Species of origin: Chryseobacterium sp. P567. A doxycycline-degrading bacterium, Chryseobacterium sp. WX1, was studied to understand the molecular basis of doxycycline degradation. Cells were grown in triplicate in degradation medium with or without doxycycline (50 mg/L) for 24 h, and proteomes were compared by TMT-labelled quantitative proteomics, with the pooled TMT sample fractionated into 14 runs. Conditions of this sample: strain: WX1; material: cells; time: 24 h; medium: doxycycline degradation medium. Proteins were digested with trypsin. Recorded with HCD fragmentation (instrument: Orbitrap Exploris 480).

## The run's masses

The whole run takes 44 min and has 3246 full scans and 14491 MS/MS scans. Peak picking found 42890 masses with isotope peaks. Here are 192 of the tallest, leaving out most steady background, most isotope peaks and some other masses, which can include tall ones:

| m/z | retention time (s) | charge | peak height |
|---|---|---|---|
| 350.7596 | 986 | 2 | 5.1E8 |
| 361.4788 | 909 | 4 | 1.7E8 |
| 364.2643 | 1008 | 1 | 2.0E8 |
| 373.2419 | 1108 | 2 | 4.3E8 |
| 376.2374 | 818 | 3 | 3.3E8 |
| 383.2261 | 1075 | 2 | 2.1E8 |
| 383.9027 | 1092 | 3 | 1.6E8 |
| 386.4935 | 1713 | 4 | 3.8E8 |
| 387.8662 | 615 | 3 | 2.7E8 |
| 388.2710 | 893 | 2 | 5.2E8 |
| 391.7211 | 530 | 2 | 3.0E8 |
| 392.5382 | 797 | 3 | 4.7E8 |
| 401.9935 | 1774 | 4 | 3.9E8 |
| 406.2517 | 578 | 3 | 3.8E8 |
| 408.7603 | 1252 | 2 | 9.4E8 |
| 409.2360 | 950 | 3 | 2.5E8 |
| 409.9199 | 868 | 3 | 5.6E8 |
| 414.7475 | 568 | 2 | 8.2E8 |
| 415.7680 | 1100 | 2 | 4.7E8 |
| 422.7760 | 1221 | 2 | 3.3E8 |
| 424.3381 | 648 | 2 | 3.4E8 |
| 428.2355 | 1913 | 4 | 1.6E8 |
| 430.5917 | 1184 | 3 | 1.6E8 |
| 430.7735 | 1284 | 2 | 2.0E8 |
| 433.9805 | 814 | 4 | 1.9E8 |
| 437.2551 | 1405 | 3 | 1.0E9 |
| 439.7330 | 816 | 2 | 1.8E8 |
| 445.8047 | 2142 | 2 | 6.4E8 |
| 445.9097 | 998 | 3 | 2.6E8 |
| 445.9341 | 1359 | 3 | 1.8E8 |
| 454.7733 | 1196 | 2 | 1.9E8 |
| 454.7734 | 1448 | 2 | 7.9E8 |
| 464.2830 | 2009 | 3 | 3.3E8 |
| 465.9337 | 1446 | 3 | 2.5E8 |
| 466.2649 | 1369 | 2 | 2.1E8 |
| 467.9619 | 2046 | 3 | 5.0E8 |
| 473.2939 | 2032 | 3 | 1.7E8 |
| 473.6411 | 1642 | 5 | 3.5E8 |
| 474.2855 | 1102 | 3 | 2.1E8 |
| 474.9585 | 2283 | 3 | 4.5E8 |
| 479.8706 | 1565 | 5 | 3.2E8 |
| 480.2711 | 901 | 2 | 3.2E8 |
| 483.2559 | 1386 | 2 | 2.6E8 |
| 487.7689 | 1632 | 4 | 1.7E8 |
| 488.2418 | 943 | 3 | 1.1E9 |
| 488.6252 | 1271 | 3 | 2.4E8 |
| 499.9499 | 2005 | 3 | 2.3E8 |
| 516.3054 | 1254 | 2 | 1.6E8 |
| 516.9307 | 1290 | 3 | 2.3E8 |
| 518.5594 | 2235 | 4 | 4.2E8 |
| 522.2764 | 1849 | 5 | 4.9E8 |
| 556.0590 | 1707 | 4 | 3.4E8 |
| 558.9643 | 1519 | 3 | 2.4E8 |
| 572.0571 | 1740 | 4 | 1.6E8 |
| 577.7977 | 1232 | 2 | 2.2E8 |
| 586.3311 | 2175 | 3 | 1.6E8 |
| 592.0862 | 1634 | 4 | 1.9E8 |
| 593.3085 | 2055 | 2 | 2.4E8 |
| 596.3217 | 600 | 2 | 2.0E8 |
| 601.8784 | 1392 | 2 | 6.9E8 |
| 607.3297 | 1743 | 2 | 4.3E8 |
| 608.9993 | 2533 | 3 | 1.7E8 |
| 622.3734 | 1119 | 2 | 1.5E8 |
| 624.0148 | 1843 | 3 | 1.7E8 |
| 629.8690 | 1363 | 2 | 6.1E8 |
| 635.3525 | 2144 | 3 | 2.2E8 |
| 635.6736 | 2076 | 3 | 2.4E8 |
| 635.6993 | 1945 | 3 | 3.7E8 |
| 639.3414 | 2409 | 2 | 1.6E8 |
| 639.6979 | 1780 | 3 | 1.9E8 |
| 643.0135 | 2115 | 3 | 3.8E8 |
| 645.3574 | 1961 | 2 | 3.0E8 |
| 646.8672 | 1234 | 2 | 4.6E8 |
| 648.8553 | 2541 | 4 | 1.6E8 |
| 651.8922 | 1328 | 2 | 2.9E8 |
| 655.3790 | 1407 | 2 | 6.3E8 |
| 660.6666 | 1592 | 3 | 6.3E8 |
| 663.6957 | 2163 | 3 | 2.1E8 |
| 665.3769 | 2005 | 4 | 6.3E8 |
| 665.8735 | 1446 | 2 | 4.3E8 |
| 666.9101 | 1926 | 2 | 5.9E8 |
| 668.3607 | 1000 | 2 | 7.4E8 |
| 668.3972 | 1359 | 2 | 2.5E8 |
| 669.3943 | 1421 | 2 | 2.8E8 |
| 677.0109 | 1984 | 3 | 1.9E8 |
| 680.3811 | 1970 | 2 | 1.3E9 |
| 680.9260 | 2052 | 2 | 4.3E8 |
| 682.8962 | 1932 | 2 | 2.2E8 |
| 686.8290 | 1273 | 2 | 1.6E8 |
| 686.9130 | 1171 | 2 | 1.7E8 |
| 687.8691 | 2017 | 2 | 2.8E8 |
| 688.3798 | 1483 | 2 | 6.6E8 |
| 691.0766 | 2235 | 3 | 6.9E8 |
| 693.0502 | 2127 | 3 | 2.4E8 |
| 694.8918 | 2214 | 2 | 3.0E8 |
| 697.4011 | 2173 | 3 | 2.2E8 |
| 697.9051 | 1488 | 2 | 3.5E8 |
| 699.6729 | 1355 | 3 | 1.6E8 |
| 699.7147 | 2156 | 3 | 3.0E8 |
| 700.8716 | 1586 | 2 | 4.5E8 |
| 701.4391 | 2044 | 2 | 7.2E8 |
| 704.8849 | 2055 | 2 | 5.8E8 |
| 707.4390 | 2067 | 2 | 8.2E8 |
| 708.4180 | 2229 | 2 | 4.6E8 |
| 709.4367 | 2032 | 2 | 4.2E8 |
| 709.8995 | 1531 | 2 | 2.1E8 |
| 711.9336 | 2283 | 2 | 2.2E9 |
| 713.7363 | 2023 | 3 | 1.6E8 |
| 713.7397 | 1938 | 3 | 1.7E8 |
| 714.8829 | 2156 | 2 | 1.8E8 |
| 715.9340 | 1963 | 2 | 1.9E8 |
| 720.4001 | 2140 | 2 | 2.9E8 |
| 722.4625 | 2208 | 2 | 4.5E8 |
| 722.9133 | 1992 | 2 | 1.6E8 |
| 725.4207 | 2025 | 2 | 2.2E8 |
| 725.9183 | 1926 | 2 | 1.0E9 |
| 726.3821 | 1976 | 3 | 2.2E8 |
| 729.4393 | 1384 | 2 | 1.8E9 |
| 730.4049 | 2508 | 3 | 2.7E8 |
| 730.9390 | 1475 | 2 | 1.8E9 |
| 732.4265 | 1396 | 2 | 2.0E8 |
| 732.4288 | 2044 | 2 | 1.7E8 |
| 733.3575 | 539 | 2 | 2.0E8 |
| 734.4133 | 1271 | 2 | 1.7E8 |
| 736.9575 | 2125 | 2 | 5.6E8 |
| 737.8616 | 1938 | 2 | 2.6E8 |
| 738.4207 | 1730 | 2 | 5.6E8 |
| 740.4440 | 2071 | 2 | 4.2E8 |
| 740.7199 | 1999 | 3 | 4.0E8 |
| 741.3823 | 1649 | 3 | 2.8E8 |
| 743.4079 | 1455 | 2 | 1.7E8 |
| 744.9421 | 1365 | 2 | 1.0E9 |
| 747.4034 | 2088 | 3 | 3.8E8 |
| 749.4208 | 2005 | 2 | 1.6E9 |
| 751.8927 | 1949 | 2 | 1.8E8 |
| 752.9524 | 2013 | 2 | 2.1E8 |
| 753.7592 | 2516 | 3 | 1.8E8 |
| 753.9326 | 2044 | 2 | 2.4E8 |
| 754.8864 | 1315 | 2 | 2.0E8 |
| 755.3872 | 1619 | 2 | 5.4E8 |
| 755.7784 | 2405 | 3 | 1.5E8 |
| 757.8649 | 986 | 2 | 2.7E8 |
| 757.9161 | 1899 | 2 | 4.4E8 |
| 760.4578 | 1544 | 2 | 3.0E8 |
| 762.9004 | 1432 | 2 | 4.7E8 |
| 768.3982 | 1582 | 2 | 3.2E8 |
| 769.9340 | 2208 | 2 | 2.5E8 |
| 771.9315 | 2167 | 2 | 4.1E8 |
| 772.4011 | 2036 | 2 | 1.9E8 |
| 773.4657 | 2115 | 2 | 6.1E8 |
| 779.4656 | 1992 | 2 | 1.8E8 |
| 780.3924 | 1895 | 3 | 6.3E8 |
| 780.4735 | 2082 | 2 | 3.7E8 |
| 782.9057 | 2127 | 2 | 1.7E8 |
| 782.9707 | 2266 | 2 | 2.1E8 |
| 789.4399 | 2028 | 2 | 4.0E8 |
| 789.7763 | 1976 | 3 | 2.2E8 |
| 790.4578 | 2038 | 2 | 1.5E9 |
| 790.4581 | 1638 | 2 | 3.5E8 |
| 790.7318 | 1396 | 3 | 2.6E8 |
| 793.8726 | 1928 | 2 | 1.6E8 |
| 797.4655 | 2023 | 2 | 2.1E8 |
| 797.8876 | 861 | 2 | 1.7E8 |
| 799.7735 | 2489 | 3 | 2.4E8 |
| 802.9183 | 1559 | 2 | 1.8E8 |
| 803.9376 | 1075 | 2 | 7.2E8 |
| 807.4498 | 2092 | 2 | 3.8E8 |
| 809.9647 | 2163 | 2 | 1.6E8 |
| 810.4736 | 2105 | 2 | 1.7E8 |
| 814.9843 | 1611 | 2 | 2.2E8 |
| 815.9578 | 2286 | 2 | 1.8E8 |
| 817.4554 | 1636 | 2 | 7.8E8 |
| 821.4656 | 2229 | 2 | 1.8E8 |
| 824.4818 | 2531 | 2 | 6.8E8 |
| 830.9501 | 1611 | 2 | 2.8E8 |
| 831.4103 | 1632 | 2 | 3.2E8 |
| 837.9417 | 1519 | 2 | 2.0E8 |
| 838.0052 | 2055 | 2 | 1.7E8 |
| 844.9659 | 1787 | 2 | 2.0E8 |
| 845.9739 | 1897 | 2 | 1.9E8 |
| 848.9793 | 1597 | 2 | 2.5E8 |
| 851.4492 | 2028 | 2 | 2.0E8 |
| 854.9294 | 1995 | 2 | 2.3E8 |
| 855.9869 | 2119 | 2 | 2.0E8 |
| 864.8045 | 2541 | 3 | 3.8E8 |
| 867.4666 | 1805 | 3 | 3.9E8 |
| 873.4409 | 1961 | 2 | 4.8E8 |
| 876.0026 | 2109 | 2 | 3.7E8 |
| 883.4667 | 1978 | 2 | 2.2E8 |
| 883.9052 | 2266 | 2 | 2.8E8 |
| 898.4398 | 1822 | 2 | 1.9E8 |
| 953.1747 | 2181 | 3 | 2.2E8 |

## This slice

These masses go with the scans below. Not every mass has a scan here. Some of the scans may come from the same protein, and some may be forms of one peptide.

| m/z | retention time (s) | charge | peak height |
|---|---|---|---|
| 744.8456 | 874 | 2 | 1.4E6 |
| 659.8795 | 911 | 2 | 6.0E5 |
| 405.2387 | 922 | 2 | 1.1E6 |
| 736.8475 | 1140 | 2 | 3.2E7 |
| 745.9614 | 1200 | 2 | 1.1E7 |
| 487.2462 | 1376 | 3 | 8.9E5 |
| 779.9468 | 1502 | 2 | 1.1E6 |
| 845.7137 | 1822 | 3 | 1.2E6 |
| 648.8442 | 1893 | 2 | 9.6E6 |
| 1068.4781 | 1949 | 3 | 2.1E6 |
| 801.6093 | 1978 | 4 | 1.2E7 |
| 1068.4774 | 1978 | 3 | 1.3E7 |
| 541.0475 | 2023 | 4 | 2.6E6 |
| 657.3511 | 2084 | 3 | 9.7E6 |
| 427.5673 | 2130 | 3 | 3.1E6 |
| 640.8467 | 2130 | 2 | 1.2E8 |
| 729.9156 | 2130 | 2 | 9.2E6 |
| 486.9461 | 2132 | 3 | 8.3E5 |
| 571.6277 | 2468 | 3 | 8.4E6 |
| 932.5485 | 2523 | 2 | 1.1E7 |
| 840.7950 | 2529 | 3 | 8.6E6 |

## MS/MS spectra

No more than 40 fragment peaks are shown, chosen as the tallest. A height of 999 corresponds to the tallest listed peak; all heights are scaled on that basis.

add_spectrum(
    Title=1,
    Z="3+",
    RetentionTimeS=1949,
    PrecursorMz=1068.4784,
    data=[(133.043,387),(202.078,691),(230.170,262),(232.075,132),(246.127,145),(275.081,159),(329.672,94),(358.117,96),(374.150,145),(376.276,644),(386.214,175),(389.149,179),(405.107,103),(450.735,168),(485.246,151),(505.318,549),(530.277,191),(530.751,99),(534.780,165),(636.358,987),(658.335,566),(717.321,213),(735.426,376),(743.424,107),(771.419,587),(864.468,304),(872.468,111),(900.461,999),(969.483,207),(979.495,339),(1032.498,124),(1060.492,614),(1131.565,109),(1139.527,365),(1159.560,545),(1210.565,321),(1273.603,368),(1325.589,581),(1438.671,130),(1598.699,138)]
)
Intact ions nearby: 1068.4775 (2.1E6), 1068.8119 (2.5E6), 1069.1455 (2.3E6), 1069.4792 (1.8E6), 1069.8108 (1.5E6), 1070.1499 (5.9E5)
Explained peaks: y1 = 376.276, y2 = 505.318, y3 = 636.358, y4 = 735.426, y5 = 864.468, y6 = 979.495, y7 = 1139.527, y8 = 1210.565, y9 = 1325.589, y10 = 1438.671, y11 = 1598.699, b3 = 530.277, b4 = 658.335, b5 = 771.419, b6 = 900.461, b7 = 1060.492, b8 = 1159.560, b9 = 1273.603, a5 = 743.424, a6 = 872.468, a7 = 1032.498, a8 = 1131.565, int AC(cam) = 232.075, int NC(cam) = 275.081, int C(cam)VN = 374.150, int EC(cam)V = 389.149, int C(cam)DE = 405.107, C(cam) immonium = 133.043, whole tag = 230.170
Hits:
#1 (tmt)-DGQQLEC(cam)VNC(cam)TAC(cam)IDAC(cam)DEVMEK(tmt) (prob. 0.99)

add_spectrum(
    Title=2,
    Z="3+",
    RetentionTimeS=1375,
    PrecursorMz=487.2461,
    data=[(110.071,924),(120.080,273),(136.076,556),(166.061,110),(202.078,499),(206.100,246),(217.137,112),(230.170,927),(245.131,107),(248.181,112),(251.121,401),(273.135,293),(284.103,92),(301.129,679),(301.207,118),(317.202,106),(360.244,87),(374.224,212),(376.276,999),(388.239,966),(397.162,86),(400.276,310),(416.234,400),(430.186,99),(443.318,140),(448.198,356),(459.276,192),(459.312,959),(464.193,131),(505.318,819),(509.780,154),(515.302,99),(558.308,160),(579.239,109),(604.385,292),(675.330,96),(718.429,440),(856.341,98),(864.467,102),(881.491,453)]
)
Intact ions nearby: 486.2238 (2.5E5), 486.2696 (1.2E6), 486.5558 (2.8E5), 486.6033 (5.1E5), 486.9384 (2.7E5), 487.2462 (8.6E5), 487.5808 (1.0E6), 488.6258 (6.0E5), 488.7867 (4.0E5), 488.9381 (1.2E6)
Explained peaks: y1 = 376.276, y2 = 505.318, y3 = 604.385, y4 = 718.429, y5 = 881.491, y6 2+ = 509.780, b4 = 579.239, b6 = 856.341, y5-NH3 = 864.467, a2 = 251.121, int YH-CO = 273.135, int YH = 301.129, int FYH = 448.198, int YHY = 464.193, H immonium = 110.071, F immonium = 120.080, Y immonium = 136.076, whole tag = 230.170
Hits:
#1 MFYHYNVEK(tmt) (prob. 0.99)

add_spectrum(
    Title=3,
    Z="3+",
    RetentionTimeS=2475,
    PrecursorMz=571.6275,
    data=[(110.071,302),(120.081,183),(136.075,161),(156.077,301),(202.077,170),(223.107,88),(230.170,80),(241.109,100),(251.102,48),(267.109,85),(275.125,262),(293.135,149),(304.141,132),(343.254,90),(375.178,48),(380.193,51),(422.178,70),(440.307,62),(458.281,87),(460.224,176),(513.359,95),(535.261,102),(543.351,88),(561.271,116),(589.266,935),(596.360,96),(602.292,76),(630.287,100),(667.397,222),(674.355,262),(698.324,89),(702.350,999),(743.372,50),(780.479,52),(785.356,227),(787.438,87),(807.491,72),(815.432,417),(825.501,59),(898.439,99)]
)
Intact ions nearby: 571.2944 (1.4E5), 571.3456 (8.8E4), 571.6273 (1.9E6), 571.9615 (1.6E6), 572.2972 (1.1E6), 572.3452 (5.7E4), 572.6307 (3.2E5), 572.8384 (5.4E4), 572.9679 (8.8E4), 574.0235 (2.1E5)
Explained peaks: y1 = 156.077, y2 = 293.135, y3 = 422.178, y4 = 535.261, y5 = 698.324, y6 = 785.356, y7 = 898.439, b2 = 460.224, b3 = 589.266, b4 = 702.350, b5 = 815.432, y2-H2O = 275.125, a3 = 561.271, a4 = 674.355, a5 = 787.438, int SY-CO = 223.107, int SY = 251.102, int EH = 267.109, int LEH = 380.193, H immonium = 110.071, Y immonium = 136.075, whole tag = 230.170
Hits:
#1 (tmt)-DDEIIISYLEHH (prob. 0.99)

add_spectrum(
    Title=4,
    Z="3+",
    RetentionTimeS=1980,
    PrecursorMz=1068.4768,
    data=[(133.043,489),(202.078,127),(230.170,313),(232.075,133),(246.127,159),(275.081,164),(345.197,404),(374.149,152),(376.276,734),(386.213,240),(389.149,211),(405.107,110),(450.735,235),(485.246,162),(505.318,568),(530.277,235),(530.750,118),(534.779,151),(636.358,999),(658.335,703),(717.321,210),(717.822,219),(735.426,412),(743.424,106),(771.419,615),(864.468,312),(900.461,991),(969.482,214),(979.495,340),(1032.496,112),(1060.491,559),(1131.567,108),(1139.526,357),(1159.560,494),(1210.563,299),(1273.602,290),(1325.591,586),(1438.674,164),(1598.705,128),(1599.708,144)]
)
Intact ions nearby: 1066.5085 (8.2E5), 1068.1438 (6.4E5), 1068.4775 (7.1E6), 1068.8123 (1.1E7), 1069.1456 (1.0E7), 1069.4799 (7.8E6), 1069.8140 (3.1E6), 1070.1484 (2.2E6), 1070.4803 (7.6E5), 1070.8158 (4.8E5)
Same precursor as scan 1. Shared peaks include scan 1's y4, y5, y6, y7, y8, y9, y10 and y11.
Explained peaks: y1 = 376.276, y2 = 505.318, y3 = 636.358, y4 = 735.426, y5 = 864.468, y6 = 979.495, y7 = 1139.526, y8 = 1210.563, y9 = 1325.591, y10 = 1438.674, y11 = 1598.705, b1 = 345.197, b3 = 530.277, b4 = 658.335, b5 = 771.419, b6 = 900.461, b7 = 1060.491, b8 = 1159.560, b9 = 1273.602, a5 = 743.424, a7 = 1032.496, a8 = 1131.567, int AC(cam) = 232.075, int NC(cam) = 275.081, int C(cam)VN = 374.149, int EC(cam)V = 389.149, int C(cam)DE = 405.107, C(cam) immonium = 133.043, whole tag = 230.170, y11 iso1 = 1599.708
Hits:
#1 (tmt)-DGQQLEC(cam)VNC(cam)TAC(cam)IDAC(cam)DEVMEK(tmt) (prob. 0.99)

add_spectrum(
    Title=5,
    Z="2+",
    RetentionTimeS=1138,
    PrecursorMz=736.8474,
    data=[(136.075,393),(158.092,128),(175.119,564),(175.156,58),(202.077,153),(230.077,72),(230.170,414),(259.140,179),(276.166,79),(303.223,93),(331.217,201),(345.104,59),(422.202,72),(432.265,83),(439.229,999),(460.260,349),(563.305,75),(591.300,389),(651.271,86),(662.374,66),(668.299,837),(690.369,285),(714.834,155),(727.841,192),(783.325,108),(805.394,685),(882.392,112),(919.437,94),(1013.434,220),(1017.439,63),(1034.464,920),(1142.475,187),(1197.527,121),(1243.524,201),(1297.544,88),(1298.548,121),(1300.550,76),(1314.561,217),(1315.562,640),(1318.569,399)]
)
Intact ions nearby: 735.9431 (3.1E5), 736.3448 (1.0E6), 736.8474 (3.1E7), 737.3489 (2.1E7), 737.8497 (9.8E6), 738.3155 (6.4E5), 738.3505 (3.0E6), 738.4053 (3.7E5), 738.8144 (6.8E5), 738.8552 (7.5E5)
Explained peaks: y1 = 175.119, y2 = 276.166, y3 = 439.229, y5 = 668.299, y6 = 783.325, y7 = 882.392, y8 = 1013.434, y9 = 1142.475, b1 = 331.217, b2 = 460.260, b3 = 591.300, b4 = 690.369, b5 = 805.394, b6 = 919.437, b7 = 1034.464, b8 = 1197.527, y1-NH3 = 158.092, y2-NH3 = 259.140, y3-NH3 = 422.202, y5-NH3 = 651.271, b7-NH3 = 1017.439, a1 = 303.223, a2 = 432.265, a3 = 563.305, a4 = 662.374, precursor-H2O 2+ = 727.841, int DN = 230.077, int DND = 345.104, Y immonium = 136.075, whole tag = 230.170
Hits:
#1 (tmt)-TEMVDNDYTR (prob. 0.99)

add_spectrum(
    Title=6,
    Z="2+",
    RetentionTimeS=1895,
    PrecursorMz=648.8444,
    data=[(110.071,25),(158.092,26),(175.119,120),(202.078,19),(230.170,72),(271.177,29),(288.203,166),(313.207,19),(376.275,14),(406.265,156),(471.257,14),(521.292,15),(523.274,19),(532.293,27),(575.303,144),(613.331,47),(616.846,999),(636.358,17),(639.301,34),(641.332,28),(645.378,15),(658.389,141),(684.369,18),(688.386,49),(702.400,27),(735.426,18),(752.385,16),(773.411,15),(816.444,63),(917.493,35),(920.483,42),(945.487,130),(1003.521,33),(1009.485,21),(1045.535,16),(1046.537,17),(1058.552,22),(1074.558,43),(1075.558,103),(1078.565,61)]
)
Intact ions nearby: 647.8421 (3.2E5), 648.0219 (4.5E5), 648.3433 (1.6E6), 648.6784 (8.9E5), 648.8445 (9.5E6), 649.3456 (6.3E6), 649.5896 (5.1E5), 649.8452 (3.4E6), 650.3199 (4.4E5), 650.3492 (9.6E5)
Explained peaks: y1 = 175.119, y2 = 288.203, y5 = 658.389, y6 = 773.411, y7 = 920.483, b3 = 639.301, b4 = 752.385, b6 = 1009.485, y1-NH3 = 158.092, y2-NH3 = 271.177, b3-CH4SO = 575.303, b4-CH4SO = 688.386, b5-CH4SO = 816.444, b6-CH4SO = 945.487, precursor-CH4SO 2+ = 616.846, whole tag = 230.170
Hits:
#1 (tmt)-M(ox)FDIQEIR (prob. 0.99)

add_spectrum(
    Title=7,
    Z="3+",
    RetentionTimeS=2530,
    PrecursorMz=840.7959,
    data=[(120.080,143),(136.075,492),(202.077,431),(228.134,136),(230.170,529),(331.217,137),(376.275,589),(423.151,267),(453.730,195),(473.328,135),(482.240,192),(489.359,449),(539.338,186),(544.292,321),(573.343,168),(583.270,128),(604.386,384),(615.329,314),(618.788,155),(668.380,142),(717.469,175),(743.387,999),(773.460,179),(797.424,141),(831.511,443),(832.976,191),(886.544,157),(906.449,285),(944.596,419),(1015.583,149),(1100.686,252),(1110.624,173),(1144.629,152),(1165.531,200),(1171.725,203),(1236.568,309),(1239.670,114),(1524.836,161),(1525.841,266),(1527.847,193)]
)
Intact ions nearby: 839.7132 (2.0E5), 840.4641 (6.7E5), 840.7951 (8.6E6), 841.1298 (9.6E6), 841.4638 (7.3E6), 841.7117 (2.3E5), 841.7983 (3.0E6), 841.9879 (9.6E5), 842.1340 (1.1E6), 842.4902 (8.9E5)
Explained peaks: y1 = 376.275, y2 = 489.359, y3 = 604.386, y4 = 717.469, y5 = 831.511, y6 = 944.596, y8 = 1100.686, y9 = 1171.725, b4 = 544.292, b5 = 615.329, b6 = 743.387, b7 = 906.449, b10 = 1165.531, b11 = 1236.568, int IN = 228.134, int YGSD = 423.151, Y immonium = 136.075, whole tag = 230.170
Hits:
#1 (tmt)-DGAAAQYGSDAIAGVINLDLK(tmt) (prob. 0.99)

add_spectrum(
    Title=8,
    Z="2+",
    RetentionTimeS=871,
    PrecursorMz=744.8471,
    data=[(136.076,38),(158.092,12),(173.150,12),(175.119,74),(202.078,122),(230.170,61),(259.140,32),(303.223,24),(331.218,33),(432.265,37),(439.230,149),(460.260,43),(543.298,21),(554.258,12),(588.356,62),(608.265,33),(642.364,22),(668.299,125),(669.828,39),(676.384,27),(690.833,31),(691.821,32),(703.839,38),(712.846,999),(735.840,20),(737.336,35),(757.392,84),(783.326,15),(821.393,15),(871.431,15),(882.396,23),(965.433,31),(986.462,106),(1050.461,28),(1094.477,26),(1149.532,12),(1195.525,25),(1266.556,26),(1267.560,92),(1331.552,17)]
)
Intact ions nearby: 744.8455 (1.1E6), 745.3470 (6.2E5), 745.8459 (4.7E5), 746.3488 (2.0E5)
Against scan 5, this peptide measures about 16.00 Da heavier. Shared peaks include scan 5's b1, b2, y1, y3, y5, y6 and y7. Shifted by that mass: scan 5's b5 to 821.393, b7 to 1050.461.
Explained peaks: y1 = 175.119, y3 = 439.230, y4 = 554.258, y5 = 668.299, y6 = 783.326, y7 = 882.396, b1 = 331.218, b2 = 460.260, b5 = 821.393, b7 = 1050.461, y1-NH3 = 158.092, y2-NH3 = 259.140, y8-CH4SO = 965.433, y9-CH4SO = 1094.477, b3-CH4SO = 543.298, b4-CH4SO = 642.364, b5-CH4SO = 757.392, b6-CH4SO = 871.431, b7-CH4SO = 986.462, b8-CH4SO = 1149.532, a1 = 303.223, a2 = 432.265, precursor-CH4SO 2+ = 712.846, precursor-H2O 2+ = 735.840, Y immonium = 136.076, whole tag = 230.170
Hits:
#1 (tmt)-TEM(ox)VDNDYTR (prob. 0.99)

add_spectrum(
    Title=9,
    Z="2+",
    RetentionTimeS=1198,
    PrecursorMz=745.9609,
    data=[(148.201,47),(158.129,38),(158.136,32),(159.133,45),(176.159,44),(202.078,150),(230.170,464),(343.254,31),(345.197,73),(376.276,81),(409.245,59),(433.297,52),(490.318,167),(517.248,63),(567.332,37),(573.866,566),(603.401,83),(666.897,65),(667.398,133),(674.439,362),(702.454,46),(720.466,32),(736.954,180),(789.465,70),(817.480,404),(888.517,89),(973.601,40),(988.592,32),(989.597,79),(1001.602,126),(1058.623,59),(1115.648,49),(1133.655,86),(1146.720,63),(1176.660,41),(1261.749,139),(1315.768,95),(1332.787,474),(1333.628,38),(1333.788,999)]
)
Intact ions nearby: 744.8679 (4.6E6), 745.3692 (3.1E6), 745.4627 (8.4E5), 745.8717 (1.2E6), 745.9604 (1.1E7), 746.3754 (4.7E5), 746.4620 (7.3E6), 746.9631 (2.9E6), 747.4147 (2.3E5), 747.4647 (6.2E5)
Explained peaks: y1 = 376.276, y2 = 433.297, y3 = 490.318, y4 = 603.401, y5 = 674.439, y6 = 789.465, y7 = 1146.720, y7 2+ = 573.866, b1 = 345.197, b2 = 702.454, b3 = 817.480, b4 = 888.517, b5 = 1001.602, b6 = 1058.623, b7 = 1115.648, a5 = 973.601, precursor-H2O 2+ = 736.954, whole tag = 230.170
Hits:
#1 (tmt)-DK(tmt)DALGGK(tmt) (prob. 0.99)

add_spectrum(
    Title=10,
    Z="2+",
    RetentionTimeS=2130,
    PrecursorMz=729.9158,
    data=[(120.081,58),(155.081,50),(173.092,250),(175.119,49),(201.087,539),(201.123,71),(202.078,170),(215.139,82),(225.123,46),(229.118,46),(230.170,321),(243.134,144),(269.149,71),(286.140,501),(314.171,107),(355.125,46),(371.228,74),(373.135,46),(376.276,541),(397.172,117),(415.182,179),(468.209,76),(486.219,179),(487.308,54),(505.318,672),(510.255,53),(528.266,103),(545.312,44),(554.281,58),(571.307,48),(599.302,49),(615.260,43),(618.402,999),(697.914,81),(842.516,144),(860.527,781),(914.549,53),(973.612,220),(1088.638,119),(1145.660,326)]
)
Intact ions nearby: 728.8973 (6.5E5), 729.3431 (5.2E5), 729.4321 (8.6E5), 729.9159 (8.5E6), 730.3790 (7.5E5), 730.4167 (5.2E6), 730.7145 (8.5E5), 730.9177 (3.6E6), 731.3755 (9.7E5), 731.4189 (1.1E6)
Explained peaks: y1 = 376.276, y2 = 505.318, y3 = 618.402, y5 = 860.527, y6 = 973.612, y6 2+ = 487.308, y7 = 1088.638, y8 = 1145.660, b2 = 201.087, b3 = 314.171, b5 = 486.219, b6 = 599.302, y5-H2O = 842.516, b5-H2O = 468.209, a2 = 173.092, a6 = 571.307, int DI-CO = 201.123, int EI-CO = 215.139, int EI-H2O = 225.123, int DI = 229.118, int EI = 243.134, int IGD = 286.140, int EIGD = 415.182, whole tag = 230.170
Hits:
#1 AEIGDIEILEK(tmt) (prob. 0.99)

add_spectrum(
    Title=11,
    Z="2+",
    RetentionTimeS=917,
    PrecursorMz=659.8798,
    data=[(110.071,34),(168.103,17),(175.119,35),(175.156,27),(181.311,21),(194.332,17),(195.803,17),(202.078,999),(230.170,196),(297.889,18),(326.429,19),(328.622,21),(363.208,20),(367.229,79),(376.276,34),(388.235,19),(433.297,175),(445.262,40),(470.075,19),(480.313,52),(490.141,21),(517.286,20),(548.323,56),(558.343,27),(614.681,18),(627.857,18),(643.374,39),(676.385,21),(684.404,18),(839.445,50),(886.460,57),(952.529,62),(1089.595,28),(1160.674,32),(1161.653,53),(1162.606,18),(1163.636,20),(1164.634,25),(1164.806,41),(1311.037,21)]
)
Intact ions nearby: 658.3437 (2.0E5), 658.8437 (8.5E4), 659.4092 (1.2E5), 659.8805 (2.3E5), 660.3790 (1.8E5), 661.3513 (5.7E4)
Explained peaks: y1 = 376.276, y2 = 433.297, y4 = 676.385, y5 = 839.445, y6 = 952.529, b1 = 367.229, b2 = 480.313, b3 = 643.374, b5 = 886.460, H immonium = 110.071, whole tag = 230.170
Hits:
#1 (tmt)-HIYENGK(tmt) (prob. 0.75)

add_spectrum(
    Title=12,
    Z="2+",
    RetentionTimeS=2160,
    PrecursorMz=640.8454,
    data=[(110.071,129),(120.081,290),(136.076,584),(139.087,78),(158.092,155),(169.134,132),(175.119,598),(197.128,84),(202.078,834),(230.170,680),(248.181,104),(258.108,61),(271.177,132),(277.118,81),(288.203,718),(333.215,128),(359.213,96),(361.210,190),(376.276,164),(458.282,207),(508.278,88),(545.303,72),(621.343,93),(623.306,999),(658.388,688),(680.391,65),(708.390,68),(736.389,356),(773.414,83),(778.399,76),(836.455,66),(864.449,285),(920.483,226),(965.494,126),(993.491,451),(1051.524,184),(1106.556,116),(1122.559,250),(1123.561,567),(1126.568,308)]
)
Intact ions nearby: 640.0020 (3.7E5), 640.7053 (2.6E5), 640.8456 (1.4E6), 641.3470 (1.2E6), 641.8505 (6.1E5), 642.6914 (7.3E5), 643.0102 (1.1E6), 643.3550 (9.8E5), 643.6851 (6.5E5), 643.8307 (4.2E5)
Relative to scan 6, this peptide measures about 16.00 Da lighter. Recurring here: that scan's y1, y2, y5, y6 and y7. Shifted by that mass: that scan's b3 to 623.306, b4 to 736.389, b6 to 993.491.
Explained peaks: y1 = 175.119, y2 = 288.203, y4 = 545.303, y5 = 658.388, y6 = 773.414, y7 = 920.483, b1 = 361.210, b2 = 508.278, b3 = 623.306, b4 = 736.389, b5 = 864.449, b6 = 993.491, y1-NH3 = 158.092, y2-NH3 = 271.177, a1 = 333.215, a4 = 708.390, a5 = 836.455, a6 = 965.494, int QE = 258.108, F immonium = 120.081, whole tag = 230.170
Hits:
#1 (tmt)-MFDIQEIR (prob. 0.99)

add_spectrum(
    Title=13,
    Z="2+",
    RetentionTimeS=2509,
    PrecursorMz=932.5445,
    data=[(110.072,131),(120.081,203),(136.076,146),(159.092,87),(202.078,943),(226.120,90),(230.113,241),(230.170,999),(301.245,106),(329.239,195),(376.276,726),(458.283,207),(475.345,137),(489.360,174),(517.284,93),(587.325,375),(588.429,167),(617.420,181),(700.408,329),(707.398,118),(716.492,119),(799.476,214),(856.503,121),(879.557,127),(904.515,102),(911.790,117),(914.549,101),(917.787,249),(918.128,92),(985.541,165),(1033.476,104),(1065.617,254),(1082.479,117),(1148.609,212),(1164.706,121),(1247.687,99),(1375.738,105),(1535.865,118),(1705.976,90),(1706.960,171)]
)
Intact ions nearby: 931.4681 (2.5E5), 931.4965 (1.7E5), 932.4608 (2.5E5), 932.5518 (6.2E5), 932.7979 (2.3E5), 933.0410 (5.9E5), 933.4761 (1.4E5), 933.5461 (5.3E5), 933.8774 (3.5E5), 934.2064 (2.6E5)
Explained peaks: y1 = 376.276, y2 = 489.360, y3 = 617.420, y4 = 716.492, y5 = 879.557, y7 = 1065.617, y11 = 1535.865, b1 = 329.239, b2 = 458.283, b3 = 587.325, b4 = 700.408, b5 = 799.476, b6 = 856.503, b7 = 985.541, b8 = 1148.609, b9 = 1247.687, b10 = 1375.738, a1 = 301.245, Y immonium = 136.076, whole tag = 230.170
Hits:
#1 (tmt)-VEEIVGEYVQLK(tmt) (prob. 0.99)

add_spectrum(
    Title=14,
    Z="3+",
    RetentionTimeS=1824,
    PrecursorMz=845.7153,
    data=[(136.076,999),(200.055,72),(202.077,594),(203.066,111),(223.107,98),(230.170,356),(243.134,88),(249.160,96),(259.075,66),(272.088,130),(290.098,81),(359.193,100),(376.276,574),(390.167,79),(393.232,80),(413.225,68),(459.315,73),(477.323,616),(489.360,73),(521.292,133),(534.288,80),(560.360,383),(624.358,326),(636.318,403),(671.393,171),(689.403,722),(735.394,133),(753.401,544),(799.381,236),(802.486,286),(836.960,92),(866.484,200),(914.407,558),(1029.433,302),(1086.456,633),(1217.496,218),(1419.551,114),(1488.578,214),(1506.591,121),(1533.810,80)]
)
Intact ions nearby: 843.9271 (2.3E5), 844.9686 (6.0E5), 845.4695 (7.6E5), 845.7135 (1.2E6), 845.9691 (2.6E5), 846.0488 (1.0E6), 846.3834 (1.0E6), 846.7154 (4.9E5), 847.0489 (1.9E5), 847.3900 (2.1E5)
Explained peaks: y1 = 376.276, y2 = 477.323, y3 = 624.358, y4 = 753.401, y5 = 866.484, b1 = 393.232, b2 = 521.292, b3 = 636.318, b4 = 799.381, b5 = 914.407, b6 = 1029.433, b7 = 1086.456, b8 = 1217.496, b10 = 1419.551, b11 = 1506.591, y2-H2O = 459.315, y3-CH4SO = 560.360, y4-CH4SO = 689.403, y4-H2O = 735.394, y5-CH4SO = 802.486, b11-H2O = 1488.578, int SD = 203.066, int IE = 243.134, int SDS-H2O = 272.088, int SDS = 290.098, int IEM(ox) = 390.167, Y immonium = 136.076, whole tag = 230.170
Hits:
#1 (tmt)-YQDYDN(deam)GMSDSYIEM(ox)TK(tmt) (prob. 0.99)

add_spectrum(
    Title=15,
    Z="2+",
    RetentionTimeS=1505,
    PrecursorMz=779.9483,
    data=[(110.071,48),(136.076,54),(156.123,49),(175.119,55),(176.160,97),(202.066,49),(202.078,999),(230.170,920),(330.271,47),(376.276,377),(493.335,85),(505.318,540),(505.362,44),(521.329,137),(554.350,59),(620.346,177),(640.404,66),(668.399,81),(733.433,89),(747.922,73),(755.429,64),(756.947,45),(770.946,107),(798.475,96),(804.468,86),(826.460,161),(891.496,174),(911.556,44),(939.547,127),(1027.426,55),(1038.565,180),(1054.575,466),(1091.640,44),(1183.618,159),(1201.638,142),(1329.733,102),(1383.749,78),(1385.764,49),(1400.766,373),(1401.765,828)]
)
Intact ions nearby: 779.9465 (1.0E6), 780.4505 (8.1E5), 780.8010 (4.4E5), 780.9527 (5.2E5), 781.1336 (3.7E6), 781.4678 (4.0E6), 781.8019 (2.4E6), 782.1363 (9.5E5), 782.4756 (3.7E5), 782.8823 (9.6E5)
Explained peaks: y1 = 376.276, y2 = 505.318, y3 = 620.346, y4 = 733.433, y5 = 804.468, y6 = 891.496, y7 = 1038.565, y8 = 1201.638, b2 = 521.329, b3 = 668.399, b4 = 755.429, b5 = 826.460, b6 = 939.547, b7 = 1054.575, b8 = 1183.618, a1 = 330.271, a2 = 493.335, a3 = 640.404, a5 = 798.475, a6 = 911.556, precursor-H2O 2+ = 770.946, Y immonium = 136.076, whole tag = 230.170
Hits:
#1 K(tmt)YFSAIDEK(tmt) (prob. 0.60)
#2 (tmt)-KYFSAIDEK(tmt) (prob. 0.35)
Same sequence; the site is what is uncertain.

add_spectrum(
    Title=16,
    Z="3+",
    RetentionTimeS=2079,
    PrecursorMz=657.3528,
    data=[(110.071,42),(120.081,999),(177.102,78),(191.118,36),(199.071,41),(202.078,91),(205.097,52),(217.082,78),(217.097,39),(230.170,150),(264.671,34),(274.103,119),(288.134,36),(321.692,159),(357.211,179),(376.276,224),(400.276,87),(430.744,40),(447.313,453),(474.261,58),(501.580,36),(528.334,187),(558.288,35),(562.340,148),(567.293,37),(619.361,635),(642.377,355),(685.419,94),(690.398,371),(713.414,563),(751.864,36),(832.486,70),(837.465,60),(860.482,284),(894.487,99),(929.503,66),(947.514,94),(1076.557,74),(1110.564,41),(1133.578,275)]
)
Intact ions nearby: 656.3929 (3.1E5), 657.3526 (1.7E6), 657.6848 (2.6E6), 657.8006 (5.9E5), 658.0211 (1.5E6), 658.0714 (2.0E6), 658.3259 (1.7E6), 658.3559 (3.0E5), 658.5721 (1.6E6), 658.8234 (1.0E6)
Explained peaks: y1 = 376.276, y2 = 447.313, y3 = 562.340, y4 = 619.361, y5 = 690.398, y6 = 837.465, y7 = 894.487, y9 = 1110.564, b2 = 400.276, b3 = 528.334, b4 = 642.377, b5 = 713.414, b6 = 860.482, b7 = 947.514, b8 = 1076.557, b9 = 1133.578, b7-H2O = 929.503, a5 = 685.419, a6 = 832.486, int GF-CO = 177.102, int SE-H2O = 199.071, int GF = 205.097, int SE = 217.082, int SEG = 274.103, F immonium = 120.081, whole tag = 230.170
Hits:
#1 (tmt)-GLQNAFSEGFAGDAK(tmt) (prob. 0.99)

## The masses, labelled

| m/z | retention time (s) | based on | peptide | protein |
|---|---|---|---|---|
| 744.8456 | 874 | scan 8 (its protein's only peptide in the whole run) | (tmt)-TEM(ox)VDNDYTR | Vgr family protein (A0A411DN57) (rests on one peptide) |
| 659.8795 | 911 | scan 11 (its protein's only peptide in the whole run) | (tmt)-HIYENGK(tmt) (uncertain) | murC, if the peptide is right (rests on one peptide) |
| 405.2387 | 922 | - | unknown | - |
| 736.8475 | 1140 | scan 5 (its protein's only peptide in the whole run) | (tmt)-TEMVDNDYTR | Vgr family protein (A0A411DN57) (rests on one peptide) |
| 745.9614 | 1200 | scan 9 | (tmt)-DK(tmt)DALGGK(tmt) | Tetratricopeptide repeat protein (A0A411DRL9) |
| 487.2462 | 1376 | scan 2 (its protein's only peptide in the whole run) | MFYHYNVEK(tmt) | Glucosidase (A0A411DPU0) (rests on one peptide) |
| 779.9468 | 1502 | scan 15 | K(tmt)YFSAIDEK(tmt) (site uncertain) | Tetratricopeptide repeat protein (A0A411DRL9) |
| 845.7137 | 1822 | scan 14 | (tmt)-YQDYDN(deam)GMSDSYIEM(ox)TK(tmt) | Tetratricopeptide repeat protein (A0A411DRL9) |
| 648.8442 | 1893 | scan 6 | (tmt)-M(ox)FDIQEIR | Cysteine desulfurase (A0A411DRL3) |
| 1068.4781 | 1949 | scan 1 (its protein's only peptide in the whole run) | (tmt)-DGQQLEC(cam)VNC(cam)TAC(cam)IDAC(cam)DEVMEK(tmt) | a variant or close relative of ccoG (rests on one peptide) |
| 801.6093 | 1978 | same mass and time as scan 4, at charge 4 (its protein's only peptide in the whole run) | (tmt)-DGQQLEC(cam)VNC(cam)TAC(cam)IDAC(cam)DEVMEK(tmt) | a variant or close relative of ccoG (rests on one peptide) |
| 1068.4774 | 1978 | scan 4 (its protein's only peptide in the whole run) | (tmt)-DGQQLEC(cam)VNC(cam)TAC(cam)IDAC(cam)DEVMEK(tmt) | a variant or close relative of ccoG (rests on one peptide) |
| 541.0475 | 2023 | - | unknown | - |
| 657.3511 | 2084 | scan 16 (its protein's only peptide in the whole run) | (tmt)-GLQNAFSEGFAGDAK(tmt) | ABC transporter permease (A0A1Z3W3Y0) (rests on one peptide) |
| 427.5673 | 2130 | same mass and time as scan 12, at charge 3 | (tmt)-MFDIQEIR | Cysteine desulfurase (A0A411DRL3) |
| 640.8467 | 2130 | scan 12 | (tmt)-MFDIQEIR | Cysteine desulfurase (A0A411DRL3) |
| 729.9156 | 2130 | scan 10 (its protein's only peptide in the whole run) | AEIGDIEILEK(tmt) | DEAD/DEAH box helicase (A0A411DR08) (rests on one peptide) |
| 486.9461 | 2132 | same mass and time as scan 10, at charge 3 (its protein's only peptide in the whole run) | AEIGDIEILEK(tmt) | DEAD/DEAH box helicase (A0A411DR08) (rests on one peptide) |
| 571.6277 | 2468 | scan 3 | (tmt)-DDEIIISYLEHH | Cysteine desulfurase (A0A411DRL3) |
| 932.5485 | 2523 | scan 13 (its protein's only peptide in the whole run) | (tmt)-VEEIVGEYVQLK(tmt) | dnaG (rests on one peptide) |
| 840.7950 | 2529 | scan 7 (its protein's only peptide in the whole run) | (tmt)-DGAAAQYGSDAIAGVINLDLK(tmt) | TonB-dependent receptor (A0A411DQA8) (rests on one peptide) |

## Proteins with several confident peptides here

- Scans 3, 6 and 12: 2 peptides of Cysteine desulfurase (EU348_18160, A0A411DRL3, Chryseobacterium indologenes). These scans cover residues 1-8 and 111-122 of its 406 residues.
- Scans 9, 14 and 15: 3 peptides of Tetratricopeptide repeat protein (EU348_18265, A0A411DRL9, Chryseobacterium indologenes). These scans cover residues 87-94 and 208-233 of its 235 residues.